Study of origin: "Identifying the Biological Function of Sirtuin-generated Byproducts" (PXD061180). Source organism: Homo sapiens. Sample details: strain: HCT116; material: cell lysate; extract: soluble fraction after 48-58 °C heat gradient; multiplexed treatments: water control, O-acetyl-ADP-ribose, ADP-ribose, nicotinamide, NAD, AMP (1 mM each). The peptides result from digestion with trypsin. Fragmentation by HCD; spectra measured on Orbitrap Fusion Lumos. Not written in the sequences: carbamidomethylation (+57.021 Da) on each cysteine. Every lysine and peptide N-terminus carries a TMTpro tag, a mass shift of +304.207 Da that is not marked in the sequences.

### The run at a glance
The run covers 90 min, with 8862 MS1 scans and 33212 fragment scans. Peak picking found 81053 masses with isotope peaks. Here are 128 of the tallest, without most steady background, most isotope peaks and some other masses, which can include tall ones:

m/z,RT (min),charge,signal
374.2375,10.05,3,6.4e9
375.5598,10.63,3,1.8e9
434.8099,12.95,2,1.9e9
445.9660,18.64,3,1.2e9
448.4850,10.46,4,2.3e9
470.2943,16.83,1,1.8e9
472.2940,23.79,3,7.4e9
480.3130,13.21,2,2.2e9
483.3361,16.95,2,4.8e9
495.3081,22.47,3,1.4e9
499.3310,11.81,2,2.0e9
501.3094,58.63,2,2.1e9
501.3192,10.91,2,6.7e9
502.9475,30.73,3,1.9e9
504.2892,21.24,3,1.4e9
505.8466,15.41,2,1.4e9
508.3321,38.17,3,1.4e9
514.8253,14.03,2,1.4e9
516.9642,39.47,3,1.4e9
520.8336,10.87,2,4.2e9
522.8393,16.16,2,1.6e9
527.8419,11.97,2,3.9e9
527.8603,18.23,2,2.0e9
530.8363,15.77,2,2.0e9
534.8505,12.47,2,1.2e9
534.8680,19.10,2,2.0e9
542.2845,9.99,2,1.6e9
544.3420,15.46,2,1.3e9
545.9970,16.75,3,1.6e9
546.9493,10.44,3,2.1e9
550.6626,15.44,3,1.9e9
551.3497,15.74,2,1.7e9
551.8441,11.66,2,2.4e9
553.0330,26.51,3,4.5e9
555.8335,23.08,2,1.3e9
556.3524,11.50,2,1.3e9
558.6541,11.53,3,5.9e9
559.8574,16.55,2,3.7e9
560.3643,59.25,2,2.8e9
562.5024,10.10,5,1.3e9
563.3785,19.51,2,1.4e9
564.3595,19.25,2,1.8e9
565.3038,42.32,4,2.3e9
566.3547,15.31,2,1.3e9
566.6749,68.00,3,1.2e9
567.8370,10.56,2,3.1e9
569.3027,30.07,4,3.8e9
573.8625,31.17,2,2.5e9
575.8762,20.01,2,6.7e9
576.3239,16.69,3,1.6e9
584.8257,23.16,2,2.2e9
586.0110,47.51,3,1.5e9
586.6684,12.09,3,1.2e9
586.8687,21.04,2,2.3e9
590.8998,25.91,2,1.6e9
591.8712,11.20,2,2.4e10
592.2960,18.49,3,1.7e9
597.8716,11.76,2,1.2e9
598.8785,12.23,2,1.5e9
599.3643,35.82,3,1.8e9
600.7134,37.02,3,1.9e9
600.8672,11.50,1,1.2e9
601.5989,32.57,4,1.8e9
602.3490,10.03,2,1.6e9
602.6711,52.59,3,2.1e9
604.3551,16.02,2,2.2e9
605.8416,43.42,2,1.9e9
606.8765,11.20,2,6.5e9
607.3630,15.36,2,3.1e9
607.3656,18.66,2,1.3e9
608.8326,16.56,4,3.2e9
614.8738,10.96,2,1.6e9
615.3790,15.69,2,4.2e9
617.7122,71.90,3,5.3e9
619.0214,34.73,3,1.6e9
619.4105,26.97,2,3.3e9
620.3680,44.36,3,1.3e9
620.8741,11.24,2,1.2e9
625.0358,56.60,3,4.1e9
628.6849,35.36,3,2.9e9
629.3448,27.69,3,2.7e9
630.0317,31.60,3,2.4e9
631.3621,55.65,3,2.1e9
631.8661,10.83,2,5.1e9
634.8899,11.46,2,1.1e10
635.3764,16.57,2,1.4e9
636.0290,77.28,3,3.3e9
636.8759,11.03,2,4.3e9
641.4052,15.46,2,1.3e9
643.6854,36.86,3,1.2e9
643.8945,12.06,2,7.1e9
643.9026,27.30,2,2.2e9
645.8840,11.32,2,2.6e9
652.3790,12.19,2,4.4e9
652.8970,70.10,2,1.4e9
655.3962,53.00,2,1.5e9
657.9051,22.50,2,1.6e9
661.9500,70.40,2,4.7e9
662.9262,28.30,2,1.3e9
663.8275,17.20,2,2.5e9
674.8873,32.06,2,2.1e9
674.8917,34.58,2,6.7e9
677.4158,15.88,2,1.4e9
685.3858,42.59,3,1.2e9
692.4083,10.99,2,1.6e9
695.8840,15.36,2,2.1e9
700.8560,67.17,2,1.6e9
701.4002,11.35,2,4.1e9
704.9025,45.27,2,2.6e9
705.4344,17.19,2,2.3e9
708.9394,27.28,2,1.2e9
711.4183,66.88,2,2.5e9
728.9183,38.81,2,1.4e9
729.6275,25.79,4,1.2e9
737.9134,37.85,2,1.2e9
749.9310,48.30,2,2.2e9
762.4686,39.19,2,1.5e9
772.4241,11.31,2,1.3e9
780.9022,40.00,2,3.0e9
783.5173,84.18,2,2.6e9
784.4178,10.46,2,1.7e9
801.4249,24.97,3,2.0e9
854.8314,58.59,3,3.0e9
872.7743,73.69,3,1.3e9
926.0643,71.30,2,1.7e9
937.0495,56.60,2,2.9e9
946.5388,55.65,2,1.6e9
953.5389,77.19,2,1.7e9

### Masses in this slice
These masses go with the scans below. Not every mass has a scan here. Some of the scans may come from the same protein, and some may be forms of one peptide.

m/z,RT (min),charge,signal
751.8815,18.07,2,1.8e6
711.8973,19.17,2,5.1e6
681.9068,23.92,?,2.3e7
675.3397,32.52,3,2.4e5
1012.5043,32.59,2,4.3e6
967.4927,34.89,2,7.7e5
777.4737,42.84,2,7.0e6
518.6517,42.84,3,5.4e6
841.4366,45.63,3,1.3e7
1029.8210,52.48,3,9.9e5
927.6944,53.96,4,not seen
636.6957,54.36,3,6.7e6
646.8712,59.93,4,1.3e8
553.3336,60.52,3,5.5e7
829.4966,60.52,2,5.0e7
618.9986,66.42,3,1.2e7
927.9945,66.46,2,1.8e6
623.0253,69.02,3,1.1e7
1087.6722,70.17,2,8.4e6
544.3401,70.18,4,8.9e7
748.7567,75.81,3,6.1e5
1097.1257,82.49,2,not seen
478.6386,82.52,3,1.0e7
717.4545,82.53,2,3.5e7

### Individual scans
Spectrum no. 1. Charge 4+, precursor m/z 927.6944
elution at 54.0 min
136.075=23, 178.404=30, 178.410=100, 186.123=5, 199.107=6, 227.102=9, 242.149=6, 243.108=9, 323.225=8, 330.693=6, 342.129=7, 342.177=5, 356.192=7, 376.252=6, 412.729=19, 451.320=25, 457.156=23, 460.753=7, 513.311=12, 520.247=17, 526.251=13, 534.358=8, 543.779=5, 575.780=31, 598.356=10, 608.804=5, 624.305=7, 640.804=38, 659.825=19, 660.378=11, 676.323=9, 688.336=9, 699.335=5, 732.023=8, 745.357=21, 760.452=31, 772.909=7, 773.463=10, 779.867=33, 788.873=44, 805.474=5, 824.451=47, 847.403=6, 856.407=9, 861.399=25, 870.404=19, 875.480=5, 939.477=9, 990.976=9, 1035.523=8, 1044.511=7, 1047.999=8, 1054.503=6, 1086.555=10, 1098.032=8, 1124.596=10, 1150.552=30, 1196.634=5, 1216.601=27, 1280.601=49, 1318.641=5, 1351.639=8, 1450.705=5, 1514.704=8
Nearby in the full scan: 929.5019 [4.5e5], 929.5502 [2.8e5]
What each peak is: 451.320 y1 +K | 598.356 y2 +M[Oxidation] | 824.451 y4 +PE | 412.729 y4^2+ | 939.477 y5 +D | 1054.503 y6 +D | 1280.601 y8 +PE | 640.804 y8^2+ | 1351.639 y9 +A | 676.323 y9^2+ | 1514.704 y10 +Y | 376.252 b1 +A | 513.311 b2 +H | 660.378 b3 +F | 330.693 b3^2+ | 773.463 b4 +I | 460.753 b5^2+ +M[Oxidation] | 1035.523 b6 +D | 1150.552 b7 +D | 575.780 b7^2+ | 624.305 b8^2+ +P | 1318.641 b9 +A | 659.825 b9^2+ | 688.336 b10^2+ +G | 745.357 b11^2+ +N | 788.873 b12^2+ +S | 870.404 b13^2+ +Y | 990.976 b15^2+ +LQ | 1047.999 b16^2+ +N | 534.358 y2-CH4SO | 760.452 y4-CH4SO | 875.480 y5-CH4SO | 1216.601 y8-CH4SO | 608.804 y8-CH4SO^2+ | 1450.705 y10-CH4SO | 1086.555 b7-CH4SO | 779.867 b12-H2O^2+ | 861.399 b13-H2O^2+ | 199.107 int. PE-CO | 227.102 int. PE | 242.149 int. LQ | 243.108 int. QN | 342.129 int. PED | 342.177 int. QNV | 356.192 int. LQN | 457.156 int. PEDD | 136.075 Y immonium
Assignment: AHFIM[Oxidation]DDPAGNSYLQNVYAPEDDPEM[Oxidation]K
Posterior probability: 0.99
Protein: Zinc finger protein ZPR1 (ZPR1, O75312)

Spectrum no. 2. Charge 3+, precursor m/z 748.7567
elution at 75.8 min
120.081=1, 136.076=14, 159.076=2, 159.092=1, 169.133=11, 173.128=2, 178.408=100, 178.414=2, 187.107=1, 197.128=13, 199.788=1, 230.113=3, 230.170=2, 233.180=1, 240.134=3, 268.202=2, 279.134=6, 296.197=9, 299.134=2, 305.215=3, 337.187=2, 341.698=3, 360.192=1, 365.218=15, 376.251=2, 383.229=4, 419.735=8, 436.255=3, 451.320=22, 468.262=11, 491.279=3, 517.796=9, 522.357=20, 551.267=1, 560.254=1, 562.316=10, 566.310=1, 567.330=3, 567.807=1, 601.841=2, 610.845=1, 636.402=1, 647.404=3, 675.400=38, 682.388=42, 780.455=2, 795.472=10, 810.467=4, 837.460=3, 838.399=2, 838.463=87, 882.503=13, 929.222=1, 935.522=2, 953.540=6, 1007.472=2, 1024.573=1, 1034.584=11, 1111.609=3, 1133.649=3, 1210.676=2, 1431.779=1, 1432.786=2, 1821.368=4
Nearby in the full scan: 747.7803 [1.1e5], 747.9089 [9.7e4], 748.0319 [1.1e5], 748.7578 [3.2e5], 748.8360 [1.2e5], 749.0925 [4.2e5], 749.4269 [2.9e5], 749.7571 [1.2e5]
What each peak is: 451.320 y1 +K | 522.357 y2 +A | 682.388 y3 +C | 341.698 y3^2+ | 795.472 y4 +I | 882.503 y5 +S | 953.540 y6 +A | 1024.573 y7 +A | 1111.609 y8 +S | 1210.676 y9 +V | 376.251 b1 +A | 491.279 b2 +D | 562.316 b3 +A | 675.400 b4 +L | 838.463 b5 +Y | 935.522 b6 +P | 1034.584 b7 +V | 1133.649 b8 +V | 1431.779 b12-H2O | 647.404 a4 | 810.467 a5 | 159.076 int. SA | 169.133 int. PV-CO | 187.107 int. VS | 197.128 int. PV | 230.113 int. SAA | 296.197 int. PVV | 360.192 int. YPV | 383.229 int. PVVS | 136.076 Y immonium | 305.215 whole tag | 1432.786 b12-H2O 13C
Assignment: ADALYPVVSAASICAK
Posterior probability: 0.99
Protein: Ribonuclease H2 subunit A (RNASEH2A, O75792)

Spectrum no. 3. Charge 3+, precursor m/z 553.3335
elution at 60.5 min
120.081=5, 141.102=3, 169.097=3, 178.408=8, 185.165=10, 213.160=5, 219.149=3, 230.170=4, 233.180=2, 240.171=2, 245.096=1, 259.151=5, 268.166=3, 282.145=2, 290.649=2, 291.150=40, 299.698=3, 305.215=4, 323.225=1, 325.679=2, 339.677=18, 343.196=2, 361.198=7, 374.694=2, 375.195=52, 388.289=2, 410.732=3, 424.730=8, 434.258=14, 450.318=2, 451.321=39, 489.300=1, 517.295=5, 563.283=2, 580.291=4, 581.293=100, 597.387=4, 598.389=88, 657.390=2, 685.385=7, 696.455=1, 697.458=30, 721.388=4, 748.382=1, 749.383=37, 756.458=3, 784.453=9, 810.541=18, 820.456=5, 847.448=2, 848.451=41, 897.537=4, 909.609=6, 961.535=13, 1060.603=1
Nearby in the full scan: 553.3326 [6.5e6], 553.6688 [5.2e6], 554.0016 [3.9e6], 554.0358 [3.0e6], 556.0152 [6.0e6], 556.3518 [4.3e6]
What each peak is: 451.321 y1 +K | 598.389 y2 +F | 299.698 y2^2+ | 697.458 y3 +V | 810.541 y4 +L | 909.609 y5 +V | 434.258 b1 +E | 581.293 b2 +M[Oxidation] | 749.383 b4 +PA | 848.451 b5 +V | 961.535 b6 +L | 1060.603 b7 +V | 517.295 b2-CH4SO | 563.283 b2-H2O | 685.385 b4-CH4SO | 784.453 b5-CH4SO | 897.537 b6-CH4SO | 721.388 a4 | 820.456 a5 | 141.102 int. PA-CO | 169.097 int. PA | 185.165 int. VL-CO | 213.160 int. VL | 245.096 int. M[Oxidation]P | 268.166 int. PAV | 120.081 F immonium | 305.215 whole tag
Assignment: EM[Oxidation]PAVLVFK
Posterior probability: 0.99
Protein: Protein disulfide-isomerase TMX3 (TMX3, Q96JJ7)

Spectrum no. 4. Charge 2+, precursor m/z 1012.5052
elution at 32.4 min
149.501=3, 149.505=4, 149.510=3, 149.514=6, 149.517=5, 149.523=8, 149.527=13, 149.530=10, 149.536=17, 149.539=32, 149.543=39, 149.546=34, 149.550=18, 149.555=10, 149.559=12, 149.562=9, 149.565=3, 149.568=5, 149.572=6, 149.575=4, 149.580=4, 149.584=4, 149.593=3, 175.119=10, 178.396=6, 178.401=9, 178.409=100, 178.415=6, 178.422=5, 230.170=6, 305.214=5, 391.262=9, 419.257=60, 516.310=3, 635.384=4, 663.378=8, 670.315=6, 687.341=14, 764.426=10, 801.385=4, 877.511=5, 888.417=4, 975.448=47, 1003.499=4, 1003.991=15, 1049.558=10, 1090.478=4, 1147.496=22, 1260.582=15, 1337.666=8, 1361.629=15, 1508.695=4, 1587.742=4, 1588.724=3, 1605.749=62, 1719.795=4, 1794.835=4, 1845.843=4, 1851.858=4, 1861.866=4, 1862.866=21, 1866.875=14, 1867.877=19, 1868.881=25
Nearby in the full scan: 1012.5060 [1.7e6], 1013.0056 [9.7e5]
What each peak is: 175.119 y1 +R | 687.341 y6 | 801.385 y7 +N | 888.417 y8 +S | 975.448 y9 +S | 1090.478 y10 +D | 1147.496 y11 +G | 1260.582 y12 +L | 1361.629 y13 +T | 1508.695 y14 +F | 1605.749 y15 +P | 419.257 b1 +N | 516.310 b2 +P | 663.378 b3 +F | 764.426 b4 +T | 877.511 b5 +L | 1049.558 b7 +GD | 1337.666 b10 +SSN | 670.315 y6-NH3 | 1587.742 y15-H2O | 1588.724 y15-NH3 | 391.262 a1 | 635.384 a3 | 1003.499 precursor-H2O^2+ | 1003.991 precursor-NH3^2+ | 305.214 whole tag
Assignment: NPFTLGDSSNPGQTER
Posterior probability: 0.99
Protein: Zinc finger protein ZPR1 (ZPR1, O75312)

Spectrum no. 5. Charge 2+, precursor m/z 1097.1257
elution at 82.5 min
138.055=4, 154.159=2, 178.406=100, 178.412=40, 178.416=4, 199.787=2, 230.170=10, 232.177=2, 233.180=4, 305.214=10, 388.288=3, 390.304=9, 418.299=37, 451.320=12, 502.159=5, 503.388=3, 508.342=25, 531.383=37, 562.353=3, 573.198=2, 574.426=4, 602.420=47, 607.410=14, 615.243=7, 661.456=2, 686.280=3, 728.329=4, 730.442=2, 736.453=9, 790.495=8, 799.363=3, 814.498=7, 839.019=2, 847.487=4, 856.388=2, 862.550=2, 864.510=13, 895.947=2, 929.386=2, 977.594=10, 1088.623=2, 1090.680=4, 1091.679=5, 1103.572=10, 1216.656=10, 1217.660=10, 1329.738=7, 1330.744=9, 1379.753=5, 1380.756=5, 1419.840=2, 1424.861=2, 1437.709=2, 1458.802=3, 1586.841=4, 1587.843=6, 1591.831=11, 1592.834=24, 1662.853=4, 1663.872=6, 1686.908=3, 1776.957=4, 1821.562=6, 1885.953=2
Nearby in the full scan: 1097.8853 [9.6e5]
What each peak is: 451.320 y1 +K | 508.342 y2 +G | 607.410 y3 +V | 736.453 y4 +E | 864.510 y5 +Q | 977.594 y6 +I | 1090.680 y7 +I | 1379.753 y9 +CE | 1591.831 y11 +PD | 418.299 b1 +L | 531.383 b2 +L | 602.420 b3 +A | 814.498 b5 +PD | 1103.572 b7 +CE | 1216.656 b8 +I | 1329.738 b9 +I | 1586.841 b11 +QE | 847.487 y5-NH3 | 390.304 a1 | 503.388 a2 | 574.426 a3 | 502.159 int. PDCE | 615.243 int. PDCEI | 728.329 int. PDCEII | 305.214 whole tag | 1091.679 y7 13C | 1217.660 b8 13C | 1330.744 b9 13C | 1380.756 y9 13C | 1587.843 b11 13C
Assignment: LLAPDCEIIQEVGK
Posterior probability: 0.99
Protein: Exosome complex component RRP40 (EXOSC3, Q9NQT5)

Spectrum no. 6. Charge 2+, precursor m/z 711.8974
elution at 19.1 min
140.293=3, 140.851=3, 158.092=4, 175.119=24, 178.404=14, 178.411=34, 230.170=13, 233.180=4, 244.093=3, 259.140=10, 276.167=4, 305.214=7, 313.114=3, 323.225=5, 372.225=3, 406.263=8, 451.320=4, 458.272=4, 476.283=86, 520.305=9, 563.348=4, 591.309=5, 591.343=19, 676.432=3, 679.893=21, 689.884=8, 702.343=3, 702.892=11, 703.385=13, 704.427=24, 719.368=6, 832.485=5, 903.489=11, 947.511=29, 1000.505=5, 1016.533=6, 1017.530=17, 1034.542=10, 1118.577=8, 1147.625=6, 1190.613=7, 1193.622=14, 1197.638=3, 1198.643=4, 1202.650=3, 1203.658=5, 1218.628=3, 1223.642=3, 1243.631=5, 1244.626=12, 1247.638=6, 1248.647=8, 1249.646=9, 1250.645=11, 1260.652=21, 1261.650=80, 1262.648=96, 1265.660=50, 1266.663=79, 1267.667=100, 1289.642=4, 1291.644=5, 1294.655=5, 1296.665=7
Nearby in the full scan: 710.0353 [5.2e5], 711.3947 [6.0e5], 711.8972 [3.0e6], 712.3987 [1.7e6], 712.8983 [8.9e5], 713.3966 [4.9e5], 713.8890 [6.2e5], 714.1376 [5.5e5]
What each peak is: 175.119 y1 +R | 276.167 y2 +T | 476.283 y4 +SL | 591.309 y5 +D | 719.368 y6 +Q | 903.489 y8 +AI | 1017.530 y9 +N | 406.263 b1 +T | 520.305 b2 +N | 591.343 b3 +A | 704.427 b4 +I | 832.485 b5 +Q | 947.511 b6 +D | 1034.542 b7 +S | 1147.625 b8 +L | 158.092 y1-NH3 | 259.140 y2-NH3 | 372.225 y3-NH3 | 458.272 y4-H2O | 702.343 y6-NH3 | 1000.505 y9-NH3 | 1016.533 b7-H2O | 563.348 a3 | 676.432 a4 | 702.892 precursor-H2O^2+ | 703.385 precursor-NH3^2+ | 305.214 whole tag
Assignment: TNAIQDSLTR
Posterior probability: 0.99
Protein: Valine--tRNA ligase (VARS1, P26640)

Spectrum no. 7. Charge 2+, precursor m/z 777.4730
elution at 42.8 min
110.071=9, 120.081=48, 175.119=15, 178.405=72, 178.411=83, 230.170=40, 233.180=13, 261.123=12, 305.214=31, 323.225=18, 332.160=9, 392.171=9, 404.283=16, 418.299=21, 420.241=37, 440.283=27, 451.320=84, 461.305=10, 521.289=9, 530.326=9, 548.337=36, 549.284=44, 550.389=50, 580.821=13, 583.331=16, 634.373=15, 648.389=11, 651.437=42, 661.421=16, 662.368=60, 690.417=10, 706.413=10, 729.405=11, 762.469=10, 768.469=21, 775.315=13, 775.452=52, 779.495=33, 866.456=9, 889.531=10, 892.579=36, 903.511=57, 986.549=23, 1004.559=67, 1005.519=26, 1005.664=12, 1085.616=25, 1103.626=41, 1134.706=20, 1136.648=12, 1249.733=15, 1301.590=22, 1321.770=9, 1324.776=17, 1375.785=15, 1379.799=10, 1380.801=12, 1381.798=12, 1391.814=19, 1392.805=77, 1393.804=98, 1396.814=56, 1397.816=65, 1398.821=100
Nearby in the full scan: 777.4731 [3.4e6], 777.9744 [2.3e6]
What each peak is: 451.320 y1 +K | 550.389 y2 +V | 651.437 y3 +T | 779.495 y4 +Q | 892.579 y5 +L | 1005.664 y6 +I | 1134.706 y7 +E | 420.241 b1 +D | 549.284 b2 +E | 662.368 b3 +I | 775.452 b4 +L | 903.511 b5 +Q | 1004.559 b6 +T | 1103.626 b7 +V | 762.469 y4-NH3 | 986.549 b6-H2O | 1085.616 b7-H2O | 521.289 a2 | 634.373 a3 | 768.469 precursor-H2O^2+ | 305.214 whole tag
Assignment: DEILQTVK
Posterior probability: 0.99
Protein: E3 ubiquitin-protein ligase LRSAM1 (LRSAM1, Q6UWE0)

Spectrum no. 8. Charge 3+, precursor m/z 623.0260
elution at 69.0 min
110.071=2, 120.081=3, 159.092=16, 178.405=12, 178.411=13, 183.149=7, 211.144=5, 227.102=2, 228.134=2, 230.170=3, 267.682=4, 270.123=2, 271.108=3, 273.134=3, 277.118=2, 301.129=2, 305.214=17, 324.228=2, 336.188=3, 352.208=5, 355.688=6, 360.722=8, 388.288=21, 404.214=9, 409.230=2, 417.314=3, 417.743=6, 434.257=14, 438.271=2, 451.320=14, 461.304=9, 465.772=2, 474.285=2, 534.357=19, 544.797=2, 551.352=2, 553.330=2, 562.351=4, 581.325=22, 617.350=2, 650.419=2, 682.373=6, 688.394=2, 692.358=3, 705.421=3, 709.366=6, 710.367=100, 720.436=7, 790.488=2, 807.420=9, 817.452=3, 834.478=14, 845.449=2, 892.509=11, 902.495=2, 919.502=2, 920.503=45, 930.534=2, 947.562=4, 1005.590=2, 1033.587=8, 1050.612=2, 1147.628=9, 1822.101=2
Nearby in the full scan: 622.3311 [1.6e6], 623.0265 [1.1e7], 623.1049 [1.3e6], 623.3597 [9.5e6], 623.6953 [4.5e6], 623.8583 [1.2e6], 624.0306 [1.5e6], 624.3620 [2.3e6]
What each peak is: 451.320 y1 +K | 947.562 y5 | 474.285 y5^2+ | 434.257 b1 +E | 581.325 b2 +F | 710.367 b3 +E | 807.420 b4 +P | 920.503 b5 +L | 930.534 y5-NH3 | 465.772 y5-NH3^2+ | 692.358 b3-H2O | 902.495 b5-H2O | 553.330 a2 | 682.373 a3 | 892.509 a5 | 617.350 precursor-NH3^3+ | 183.149 int. PL-CO | 211.144 int. PL | 227.102 int. EP | 273.134 int. NW-CO | 277.118 int. FE | 301.129 int. NW | 120.081 F immonium | 159.092 W immonium | 305.214 whole tag
Assignment: EFEPLPNWVK
Posterior probability: 0.99
Protein: Putative endoplasmin-like protein (HSP90B2P, Q58FF3)

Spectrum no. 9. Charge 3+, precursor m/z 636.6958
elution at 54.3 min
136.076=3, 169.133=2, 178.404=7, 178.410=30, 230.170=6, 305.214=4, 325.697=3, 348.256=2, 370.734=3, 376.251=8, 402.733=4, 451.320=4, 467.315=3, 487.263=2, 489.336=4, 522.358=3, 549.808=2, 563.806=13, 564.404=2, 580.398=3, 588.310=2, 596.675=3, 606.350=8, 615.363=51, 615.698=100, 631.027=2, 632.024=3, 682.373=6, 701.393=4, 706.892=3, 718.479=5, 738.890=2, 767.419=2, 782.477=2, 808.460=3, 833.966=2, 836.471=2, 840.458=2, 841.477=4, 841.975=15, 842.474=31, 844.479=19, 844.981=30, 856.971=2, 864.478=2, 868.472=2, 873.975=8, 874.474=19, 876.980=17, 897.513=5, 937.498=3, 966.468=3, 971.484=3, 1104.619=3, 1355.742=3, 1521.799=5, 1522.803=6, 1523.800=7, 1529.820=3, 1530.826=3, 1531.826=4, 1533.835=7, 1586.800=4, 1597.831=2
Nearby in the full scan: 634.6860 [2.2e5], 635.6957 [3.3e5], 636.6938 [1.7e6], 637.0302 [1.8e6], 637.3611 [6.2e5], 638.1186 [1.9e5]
What each peak is: 451.320 y1 +K | 522.358 y2 +A | 782.477 y4 +IM[Oxidation] | 376.251 b1 +A | 489.336 b2 +I | 718.479 y4-CH4SO | 1355.742 y11-CH4SO | 348.256 a1 | 615.363 precursor-CH4SO^3+ | 631.027 precursor-NH3^3+ | 305.214 whole tag | 615.698 precursor-CH4SO^3+ 13C
Assignment: AITGASLADIM[Oxidation]AK with a sodium ion in place of a proton (+21.982 Da); the site is not settled
Posterior probability: 0.40
Protein: Large ribosomal subunit protein eL24 (RPL24, P83731), if the peptide is right

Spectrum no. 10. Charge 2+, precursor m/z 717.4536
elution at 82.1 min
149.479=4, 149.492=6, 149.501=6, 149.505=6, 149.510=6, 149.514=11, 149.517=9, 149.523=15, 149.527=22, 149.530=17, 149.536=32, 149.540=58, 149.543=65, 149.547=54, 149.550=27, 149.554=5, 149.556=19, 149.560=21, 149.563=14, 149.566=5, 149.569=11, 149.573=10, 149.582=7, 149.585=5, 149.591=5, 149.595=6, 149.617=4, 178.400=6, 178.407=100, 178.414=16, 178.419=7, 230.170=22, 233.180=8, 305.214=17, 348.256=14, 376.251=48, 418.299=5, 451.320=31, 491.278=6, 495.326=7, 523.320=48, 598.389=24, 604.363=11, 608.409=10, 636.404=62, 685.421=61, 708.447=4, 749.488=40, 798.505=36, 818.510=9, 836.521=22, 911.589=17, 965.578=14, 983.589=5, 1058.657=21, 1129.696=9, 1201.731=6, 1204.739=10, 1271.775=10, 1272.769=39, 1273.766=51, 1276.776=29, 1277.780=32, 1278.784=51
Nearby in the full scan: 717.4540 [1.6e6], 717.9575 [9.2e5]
What each peak is: 451.320 y1 +K | 598.389 y2 +F | 685.421 y3 +S | 798.505 y4 +I | 911.589 y5 +I | 1058.657 y6 +F | 376.251 b1 +A | 523.320 b2 +F | 636.404 b3 +I | 749.488 b4 +I | 836.521 b5 +S | 983.589 b6 +F | 818.510 b5-H2O | 965.578 b6-H2O | 348.256 a1 | 495.326 a2 | 608.409 a3 | 708.447 precursor-H2O^2+ | 305.214 whole tag
Assignment: AFIISFK
Posterior probability: 0.99
Protein: Phosphopantothenate--cysteine ligase (PPCS, Q9HAB8)

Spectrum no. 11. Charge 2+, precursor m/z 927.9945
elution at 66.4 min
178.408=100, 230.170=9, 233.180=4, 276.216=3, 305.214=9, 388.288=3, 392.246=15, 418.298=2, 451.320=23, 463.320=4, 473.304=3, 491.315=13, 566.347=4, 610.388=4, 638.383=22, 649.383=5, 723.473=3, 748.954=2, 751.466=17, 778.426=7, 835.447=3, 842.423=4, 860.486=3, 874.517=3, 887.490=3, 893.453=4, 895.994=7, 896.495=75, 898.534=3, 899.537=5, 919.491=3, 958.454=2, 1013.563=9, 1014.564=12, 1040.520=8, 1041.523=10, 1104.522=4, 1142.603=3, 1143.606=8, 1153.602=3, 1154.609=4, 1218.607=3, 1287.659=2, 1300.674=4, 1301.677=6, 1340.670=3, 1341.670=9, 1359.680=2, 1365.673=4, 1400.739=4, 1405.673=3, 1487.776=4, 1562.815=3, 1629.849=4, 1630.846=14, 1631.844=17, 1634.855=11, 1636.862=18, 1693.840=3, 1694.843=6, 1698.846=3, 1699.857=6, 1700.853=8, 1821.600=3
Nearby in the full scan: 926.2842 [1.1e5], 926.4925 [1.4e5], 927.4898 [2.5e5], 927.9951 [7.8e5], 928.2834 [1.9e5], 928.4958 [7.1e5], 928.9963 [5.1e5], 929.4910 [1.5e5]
What each peak is: 451.320 y1 +K | 566.347 y2 +D | 842.423 y4 +EM[Oxidation] | 1104.522 y6 +FD | 392.246 b1 +S | 491.315 b2 +V | 638.383 b3 +F | 751.466 b4 +I | 898.534 b5 +F | 1013.563 b6 +D | 1142.603 b7 +E | 649.383 y3-CH4SO | 778.426 y4-CH4SO | 893.453 y5-CH4SO | 1040.520 y6-CH4SO | 1153.602 y7-CH4SO | 1300.674 y8-CH4SO | 473.304 b2-H2O | 1340.670 b9-CH4SO | 463.320 a2 | 610.388 a3 | 723.473 a4 | 895.994 precursor-CH4SO^2+ | 305.214 whole tag | 1014.564 b6 13C | 1041.523 y6-CH4SO 13C | 1301.677 y8-CH4SO 13C
Assignment: SVFIFDEM[Oxidation]DK
Posterior probability: 0.99
Protein: Torsin-1B (TOR1B, O14657)

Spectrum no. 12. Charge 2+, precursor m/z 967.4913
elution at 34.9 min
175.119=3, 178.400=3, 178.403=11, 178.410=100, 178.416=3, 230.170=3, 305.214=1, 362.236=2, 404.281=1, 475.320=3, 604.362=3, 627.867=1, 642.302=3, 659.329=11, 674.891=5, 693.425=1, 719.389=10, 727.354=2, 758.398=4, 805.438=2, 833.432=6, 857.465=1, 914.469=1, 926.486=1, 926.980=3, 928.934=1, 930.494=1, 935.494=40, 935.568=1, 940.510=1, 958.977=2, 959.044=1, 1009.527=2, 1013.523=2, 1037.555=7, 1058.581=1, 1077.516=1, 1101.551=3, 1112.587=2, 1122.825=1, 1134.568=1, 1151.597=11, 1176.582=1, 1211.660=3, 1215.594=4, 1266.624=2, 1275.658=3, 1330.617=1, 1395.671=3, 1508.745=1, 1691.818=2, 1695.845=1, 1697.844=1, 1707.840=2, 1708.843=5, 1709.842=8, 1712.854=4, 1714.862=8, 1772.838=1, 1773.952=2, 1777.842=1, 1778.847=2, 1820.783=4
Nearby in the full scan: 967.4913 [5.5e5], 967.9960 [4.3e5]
What each peak is: 175.119 y1 +R | 659.329 y5 | 758.398 y6 +V | 857.465 y7 +V | 1101.551 y9 +PM[Oxidation] | 1215.594 y10 +N | 1330.617 y11 +D | 362.236 b1 +G | 475.320 b2 +I | 604.362 b3 +E | 719.389 b4 +D | 833.432 b5 +N | 1077.516 b7 +PM[Oxidation] | 1176.582 b8 +V | 1275.658 b9 +V | 642.302 y5-NH3 | 1037.555 y9-CH4SO | 1151.597 y10-CH4SO | 1266.624 y11-CH4SO | 1395.671 y12-CH4SO | 1508.745 y13-CH4SO | 1013.523 b7-CH4SO | 1112.587 b8-CH4SO | 1211.660 b9-CH4SO | 805.438 a5 | 935.494 precursor-CH4SO^2+ | 958.977 precursor-NH3^2+ | 305.214 whole tag
Assignment: GIEDNPM[Oxidation]VVPLCNR
Posterior probability: 0.99
Protein: Valine--tRNA ligase (VARS1, P26640)

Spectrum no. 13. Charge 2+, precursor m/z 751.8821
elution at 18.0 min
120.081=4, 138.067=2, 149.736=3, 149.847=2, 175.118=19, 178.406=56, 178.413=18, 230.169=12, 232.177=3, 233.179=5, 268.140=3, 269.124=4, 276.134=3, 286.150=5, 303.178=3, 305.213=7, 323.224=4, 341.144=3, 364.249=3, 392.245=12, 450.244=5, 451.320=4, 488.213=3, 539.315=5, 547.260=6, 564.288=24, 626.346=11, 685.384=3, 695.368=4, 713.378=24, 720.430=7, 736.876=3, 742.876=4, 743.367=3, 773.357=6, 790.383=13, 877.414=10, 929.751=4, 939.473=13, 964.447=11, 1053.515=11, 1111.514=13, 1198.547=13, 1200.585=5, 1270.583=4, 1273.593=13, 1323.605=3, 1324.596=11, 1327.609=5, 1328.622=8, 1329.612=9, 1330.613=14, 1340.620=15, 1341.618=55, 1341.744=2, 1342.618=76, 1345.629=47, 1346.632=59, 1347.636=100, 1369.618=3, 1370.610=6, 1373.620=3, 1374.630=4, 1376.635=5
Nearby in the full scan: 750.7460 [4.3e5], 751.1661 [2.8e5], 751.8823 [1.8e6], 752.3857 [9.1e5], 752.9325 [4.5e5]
What each peak is: 175.118 y1 +R | 303.178 y2 +Q | 450.244 y3 +F | 564.288 y4 +N | 790.383 y6 +PE | 877.414 y7 +S | 964.447 y8 +S | 1111.514 y9 +F | 392.245 b1 +S | 539.315 b2 +F | 626.346 b3 +S | 713.378 b4 +S | 939.473 b6 +PE | 1053.515 b7 +N | 1200.585 b8 +F | 286.150 y2-NH3 | 547.260 y4-NH3 | 773.357 y6-NH3 | 695.368 b4-H2O | 364.249 a1 | 685.384 a4 | 742.876 precursor-H2O^2+ | 743.367 precursor-NH3^2+ | 341.144 int. PEN | 488.213 int. PENF | 120.081 F immonium | 305.213 whole tag
Assignment: SFSSPENFQR
Posterior probability: 0.99
Protein: RNA-binding protein 7 (RBM7, Q9Y580)

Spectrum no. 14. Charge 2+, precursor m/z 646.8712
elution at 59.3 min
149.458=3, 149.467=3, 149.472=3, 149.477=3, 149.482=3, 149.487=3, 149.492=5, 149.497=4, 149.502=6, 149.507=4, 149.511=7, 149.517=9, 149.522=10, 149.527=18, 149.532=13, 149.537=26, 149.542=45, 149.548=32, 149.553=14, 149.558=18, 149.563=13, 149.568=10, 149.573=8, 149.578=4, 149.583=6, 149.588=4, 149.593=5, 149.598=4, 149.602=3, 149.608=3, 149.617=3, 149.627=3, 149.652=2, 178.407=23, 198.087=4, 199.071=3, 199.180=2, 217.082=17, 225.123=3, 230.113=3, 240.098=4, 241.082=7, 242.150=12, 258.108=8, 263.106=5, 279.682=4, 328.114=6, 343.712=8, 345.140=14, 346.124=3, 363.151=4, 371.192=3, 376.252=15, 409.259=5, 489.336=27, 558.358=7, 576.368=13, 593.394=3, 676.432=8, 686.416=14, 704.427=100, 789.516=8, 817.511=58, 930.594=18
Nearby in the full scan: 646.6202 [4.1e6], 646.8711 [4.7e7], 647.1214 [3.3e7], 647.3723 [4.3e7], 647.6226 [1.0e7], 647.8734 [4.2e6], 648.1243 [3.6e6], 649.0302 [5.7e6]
What each peak is: 363.151 y3 +QES | 376.252 b1 +A | 489.336 b2 +I | 576.368 b3 +S | 704.427 b4 +Q | 817.511 b5 +I | 930.594 b6 +L | 217.082 y2-H2O | 345.140 y3-H2O | 346.124 y3-NH3 | 558.358 b3-H2O | 686.416 b4-H2O | 676.432 a4 | 789.516 a5 | 230.113 int. QE-CO | 240.098 int. QE-H2O | 242.150 int. QI | 258.108 int. QE | 371.192 int. LQE
Assignment: AISQILQES
Posterior probability: 0.99
Protein: E3 ubiquitin-protein ligase LRSAM1 (LRSAM1, Q6UWE0)

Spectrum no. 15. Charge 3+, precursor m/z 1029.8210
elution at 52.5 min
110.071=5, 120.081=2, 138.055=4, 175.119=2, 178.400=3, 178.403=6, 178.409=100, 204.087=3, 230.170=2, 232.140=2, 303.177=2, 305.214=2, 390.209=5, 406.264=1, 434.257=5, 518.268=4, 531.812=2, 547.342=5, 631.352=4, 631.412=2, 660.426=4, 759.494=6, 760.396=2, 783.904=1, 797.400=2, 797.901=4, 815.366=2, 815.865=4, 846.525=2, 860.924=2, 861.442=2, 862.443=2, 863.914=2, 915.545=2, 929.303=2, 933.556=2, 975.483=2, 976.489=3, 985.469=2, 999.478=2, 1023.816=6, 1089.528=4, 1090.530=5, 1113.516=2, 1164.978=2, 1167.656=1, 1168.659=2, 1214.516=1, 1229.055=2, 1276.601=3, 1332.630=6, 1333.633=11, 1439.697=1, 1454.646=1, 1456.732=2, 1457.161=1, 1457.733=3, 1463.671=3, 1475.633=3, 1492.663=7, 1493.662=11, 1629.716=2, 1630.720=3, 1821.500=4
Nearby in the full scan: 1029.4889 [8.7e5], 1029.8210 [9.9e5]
What each peak is: 175.119 y1 +R | 232.140 y2 +G | 303.177 y3 +A | 390.209 y4 +S | 518.268 y5 +Q | 631.352 y6 +I | 760.396 y7 +E | 861.442 y8 +T | 975.483 y9 +N | 1089.528 y10 +N | 1332.630 y12 +GW | 1492.663 y13 +C | 1629.716 y14 +H | 815.366 y14^2+ | 434.257 b1 +E | 547.342 b2 +I | 660.426 b3 +I | 759.494 b4 +V | 846.525 b5 +S | 933.556 b6 +S | 1167.656 b8 +FS | 1456.732 b10 +CE | 797.400 b11^2+ +H | 1475.633 y13-NH3 | 915.545 b6-H2O | 406.264 a1 | 110.071 H immonium | 120.081 F immonium | 305.214 whole tag | 797.901 b11^2+ 13C | 815.865 y14^2+ 13C | 862.443 y8 13C | 976.489 y9 13C | 1090.530 y10 13C | 1168.659 b8 13C | 1333.633 y12 13C | 1457.733 b10 13C | 1493.662 y13 13C | 1630.720 y14 13C
Assignment: EIIVSSFSCEHCGWNNTEIQSAGR picked at isotope +2
Posterior probability: 0.99
Protein: Zinc finger protein ZPR1 (ZPR1, O75312)

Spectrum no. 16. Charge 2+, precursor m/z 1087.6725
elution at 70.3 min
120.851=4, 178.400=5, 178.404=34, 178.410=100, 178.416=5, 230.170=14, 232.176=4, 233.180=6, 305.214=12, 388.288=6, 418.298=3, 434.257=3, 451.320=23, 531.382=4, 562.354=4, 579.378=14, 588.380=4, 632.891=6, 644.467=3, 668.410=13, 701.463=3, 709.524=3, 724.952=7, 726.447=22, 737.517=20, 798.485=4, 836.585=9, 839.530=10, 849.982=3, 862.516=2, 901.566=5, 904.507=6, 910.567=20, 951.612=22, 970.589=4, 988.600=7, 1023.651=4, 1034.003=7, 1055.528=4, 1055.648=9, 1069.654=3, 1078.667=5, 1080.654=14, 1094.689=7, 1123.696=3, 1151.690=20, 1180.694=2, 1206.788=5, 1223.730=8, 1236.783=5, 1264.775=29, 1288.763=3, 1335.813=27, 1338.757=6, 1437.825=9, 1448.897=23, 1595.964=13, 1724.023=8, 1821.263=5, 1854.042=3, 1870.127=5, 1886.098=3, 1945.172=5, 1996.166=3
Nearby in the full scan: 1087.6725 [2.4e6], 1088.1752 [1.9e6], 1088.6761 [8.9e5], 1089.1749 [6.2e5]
What each peak is: 451.320 y1 +K | 579.378 y2 +Q | 726.447 y3 +F | 839.530 y4 +L | 910.567 y5 +A | 1023.651 y6 +I | 1094.689 y7 +A | 1223.730 y8 +E | 1338.757 y9 +D | 1437.825 y10 +V | 737.517 b1 +K | 836.585 b2 +V | 951.612 b3 +D | 1080.654 b4 +E | 1151.690 b5 +A | 1264.775 b6 +I | 632.891 b6^2+ | 1335.813 b7 +A | 668.410 b7^2+ | 1448.897 b8 +L | 724.952 b8^2+ | 1595.964 b9 +F | 798.485 b9^2+ | 1724.023 b10 +Q | 862.516 b10^2+ | 562.354 y2-NH3 | 709.524 a1 | 1123.696 a5 | 1236.783 a6 | 1078.667 precursor-H2O^2+ | 305.214 whole tag
Assignment: KVDEAIALFQK
Posterior probability: 0.99
Protein: Valine--tRNA ligase (VARS1, P26640)

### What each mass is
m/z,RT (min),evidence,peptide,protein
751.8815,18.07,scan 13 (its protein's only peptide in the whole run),SFSSPENFQR,RBM7 (rests on one peptide)
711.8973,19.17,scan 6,TNAIQDSLTR,VARS1
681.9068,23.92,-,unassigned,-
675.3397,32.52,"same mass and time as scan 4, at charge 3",NPFTLGDSSNPGQTER,ZPR1
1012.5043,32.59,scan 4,NPFTLGDSSNPGQTER,ZPR1
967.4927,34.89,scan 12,GIEDNPM[Oxidation]VVPLCNR,VARS1
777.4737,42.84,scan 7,DEILQTVK,LRSAM1
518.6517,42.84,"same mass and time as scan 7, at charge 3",DEILQTVK,LRSAM1
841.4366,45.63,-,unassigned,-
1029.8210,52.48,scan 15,EIIVSSFSCEHCGWNNTEIQSAGR picked at isotope +2,ZPR1
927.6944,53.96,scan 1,AHFIM[Oxidation]DDPAGNSYLQNVYAPEDDPEM[Oxidation]K,ZPR1
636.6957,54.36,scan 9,AITGASLADIM[Oxidation]AK + a sodium ion in place of a proton (+21.982 Da) (site open) (only a guess),"RPL24, if the peptide is right"
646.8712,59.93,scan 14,AISQILQES,LRSAM1
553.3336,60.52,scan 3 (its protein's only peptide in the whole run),EM[Oxidation]PAVLVFK,TMX3 (rests on one peptide)
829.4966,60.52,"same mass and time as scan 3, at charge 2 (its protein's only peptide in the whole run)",EM[Oxidation]PAVLVFK,TMX3 (rests on one peptide)
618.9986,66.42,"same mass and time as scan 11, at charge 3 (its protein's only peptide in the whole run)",SVFIFDEM[Oxidation]DK,TOR1B (rests on one peptide)
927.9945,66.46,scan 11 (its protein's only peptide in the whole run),SVFIFDEM[Oxidation]DK,TOR1B (rests on one peptide)
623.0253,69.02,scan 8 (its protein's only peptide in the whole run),EFEPLPNWVK,HSP90B2P (rests on one peptide)
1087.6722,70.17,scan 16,KVDEAIALFQK,VARS1
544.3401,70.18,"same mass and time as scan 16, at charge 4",KVDEAIALFQK,VARS1
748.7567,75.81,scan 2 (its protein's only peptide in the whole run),ADALYPVVSAASICAK,RNASEH2A (rests on one peptide)
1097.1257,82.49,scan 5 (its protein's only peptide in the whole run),LLAPDCEIIQEVGK,EXOSC3 (rests on one peptide)
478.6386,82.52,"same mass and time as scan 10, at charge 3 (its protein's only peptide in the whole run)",AFIISFK,PPCS (rests on one peptide)
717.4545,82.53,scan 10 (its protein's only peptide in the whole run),AFIISFK,PPCS (rests on one peptide)

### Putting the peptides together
- Scans 1, 4 and 15: 3 peptides of Zinc finger protein ZPR1 (ZPR1, O75312). These scans cover residues 72-95, 368-383 and 401-427 of its 459 residues.
- Scans 6, 12 and 16: 3 peptides of Valine--tRNA ligase (VARS1, P26640). These scans cover residues 357-366, 652-665 and 1252-1262 of its 1264 residues.
- Scans 7 and 14: 2 peptides of E3 ubiquitin-protein ligase LRSAM1 (LRSAM1, Q6UWE0). These scans cover residues 293-300 and 442-450 of its 723 residues.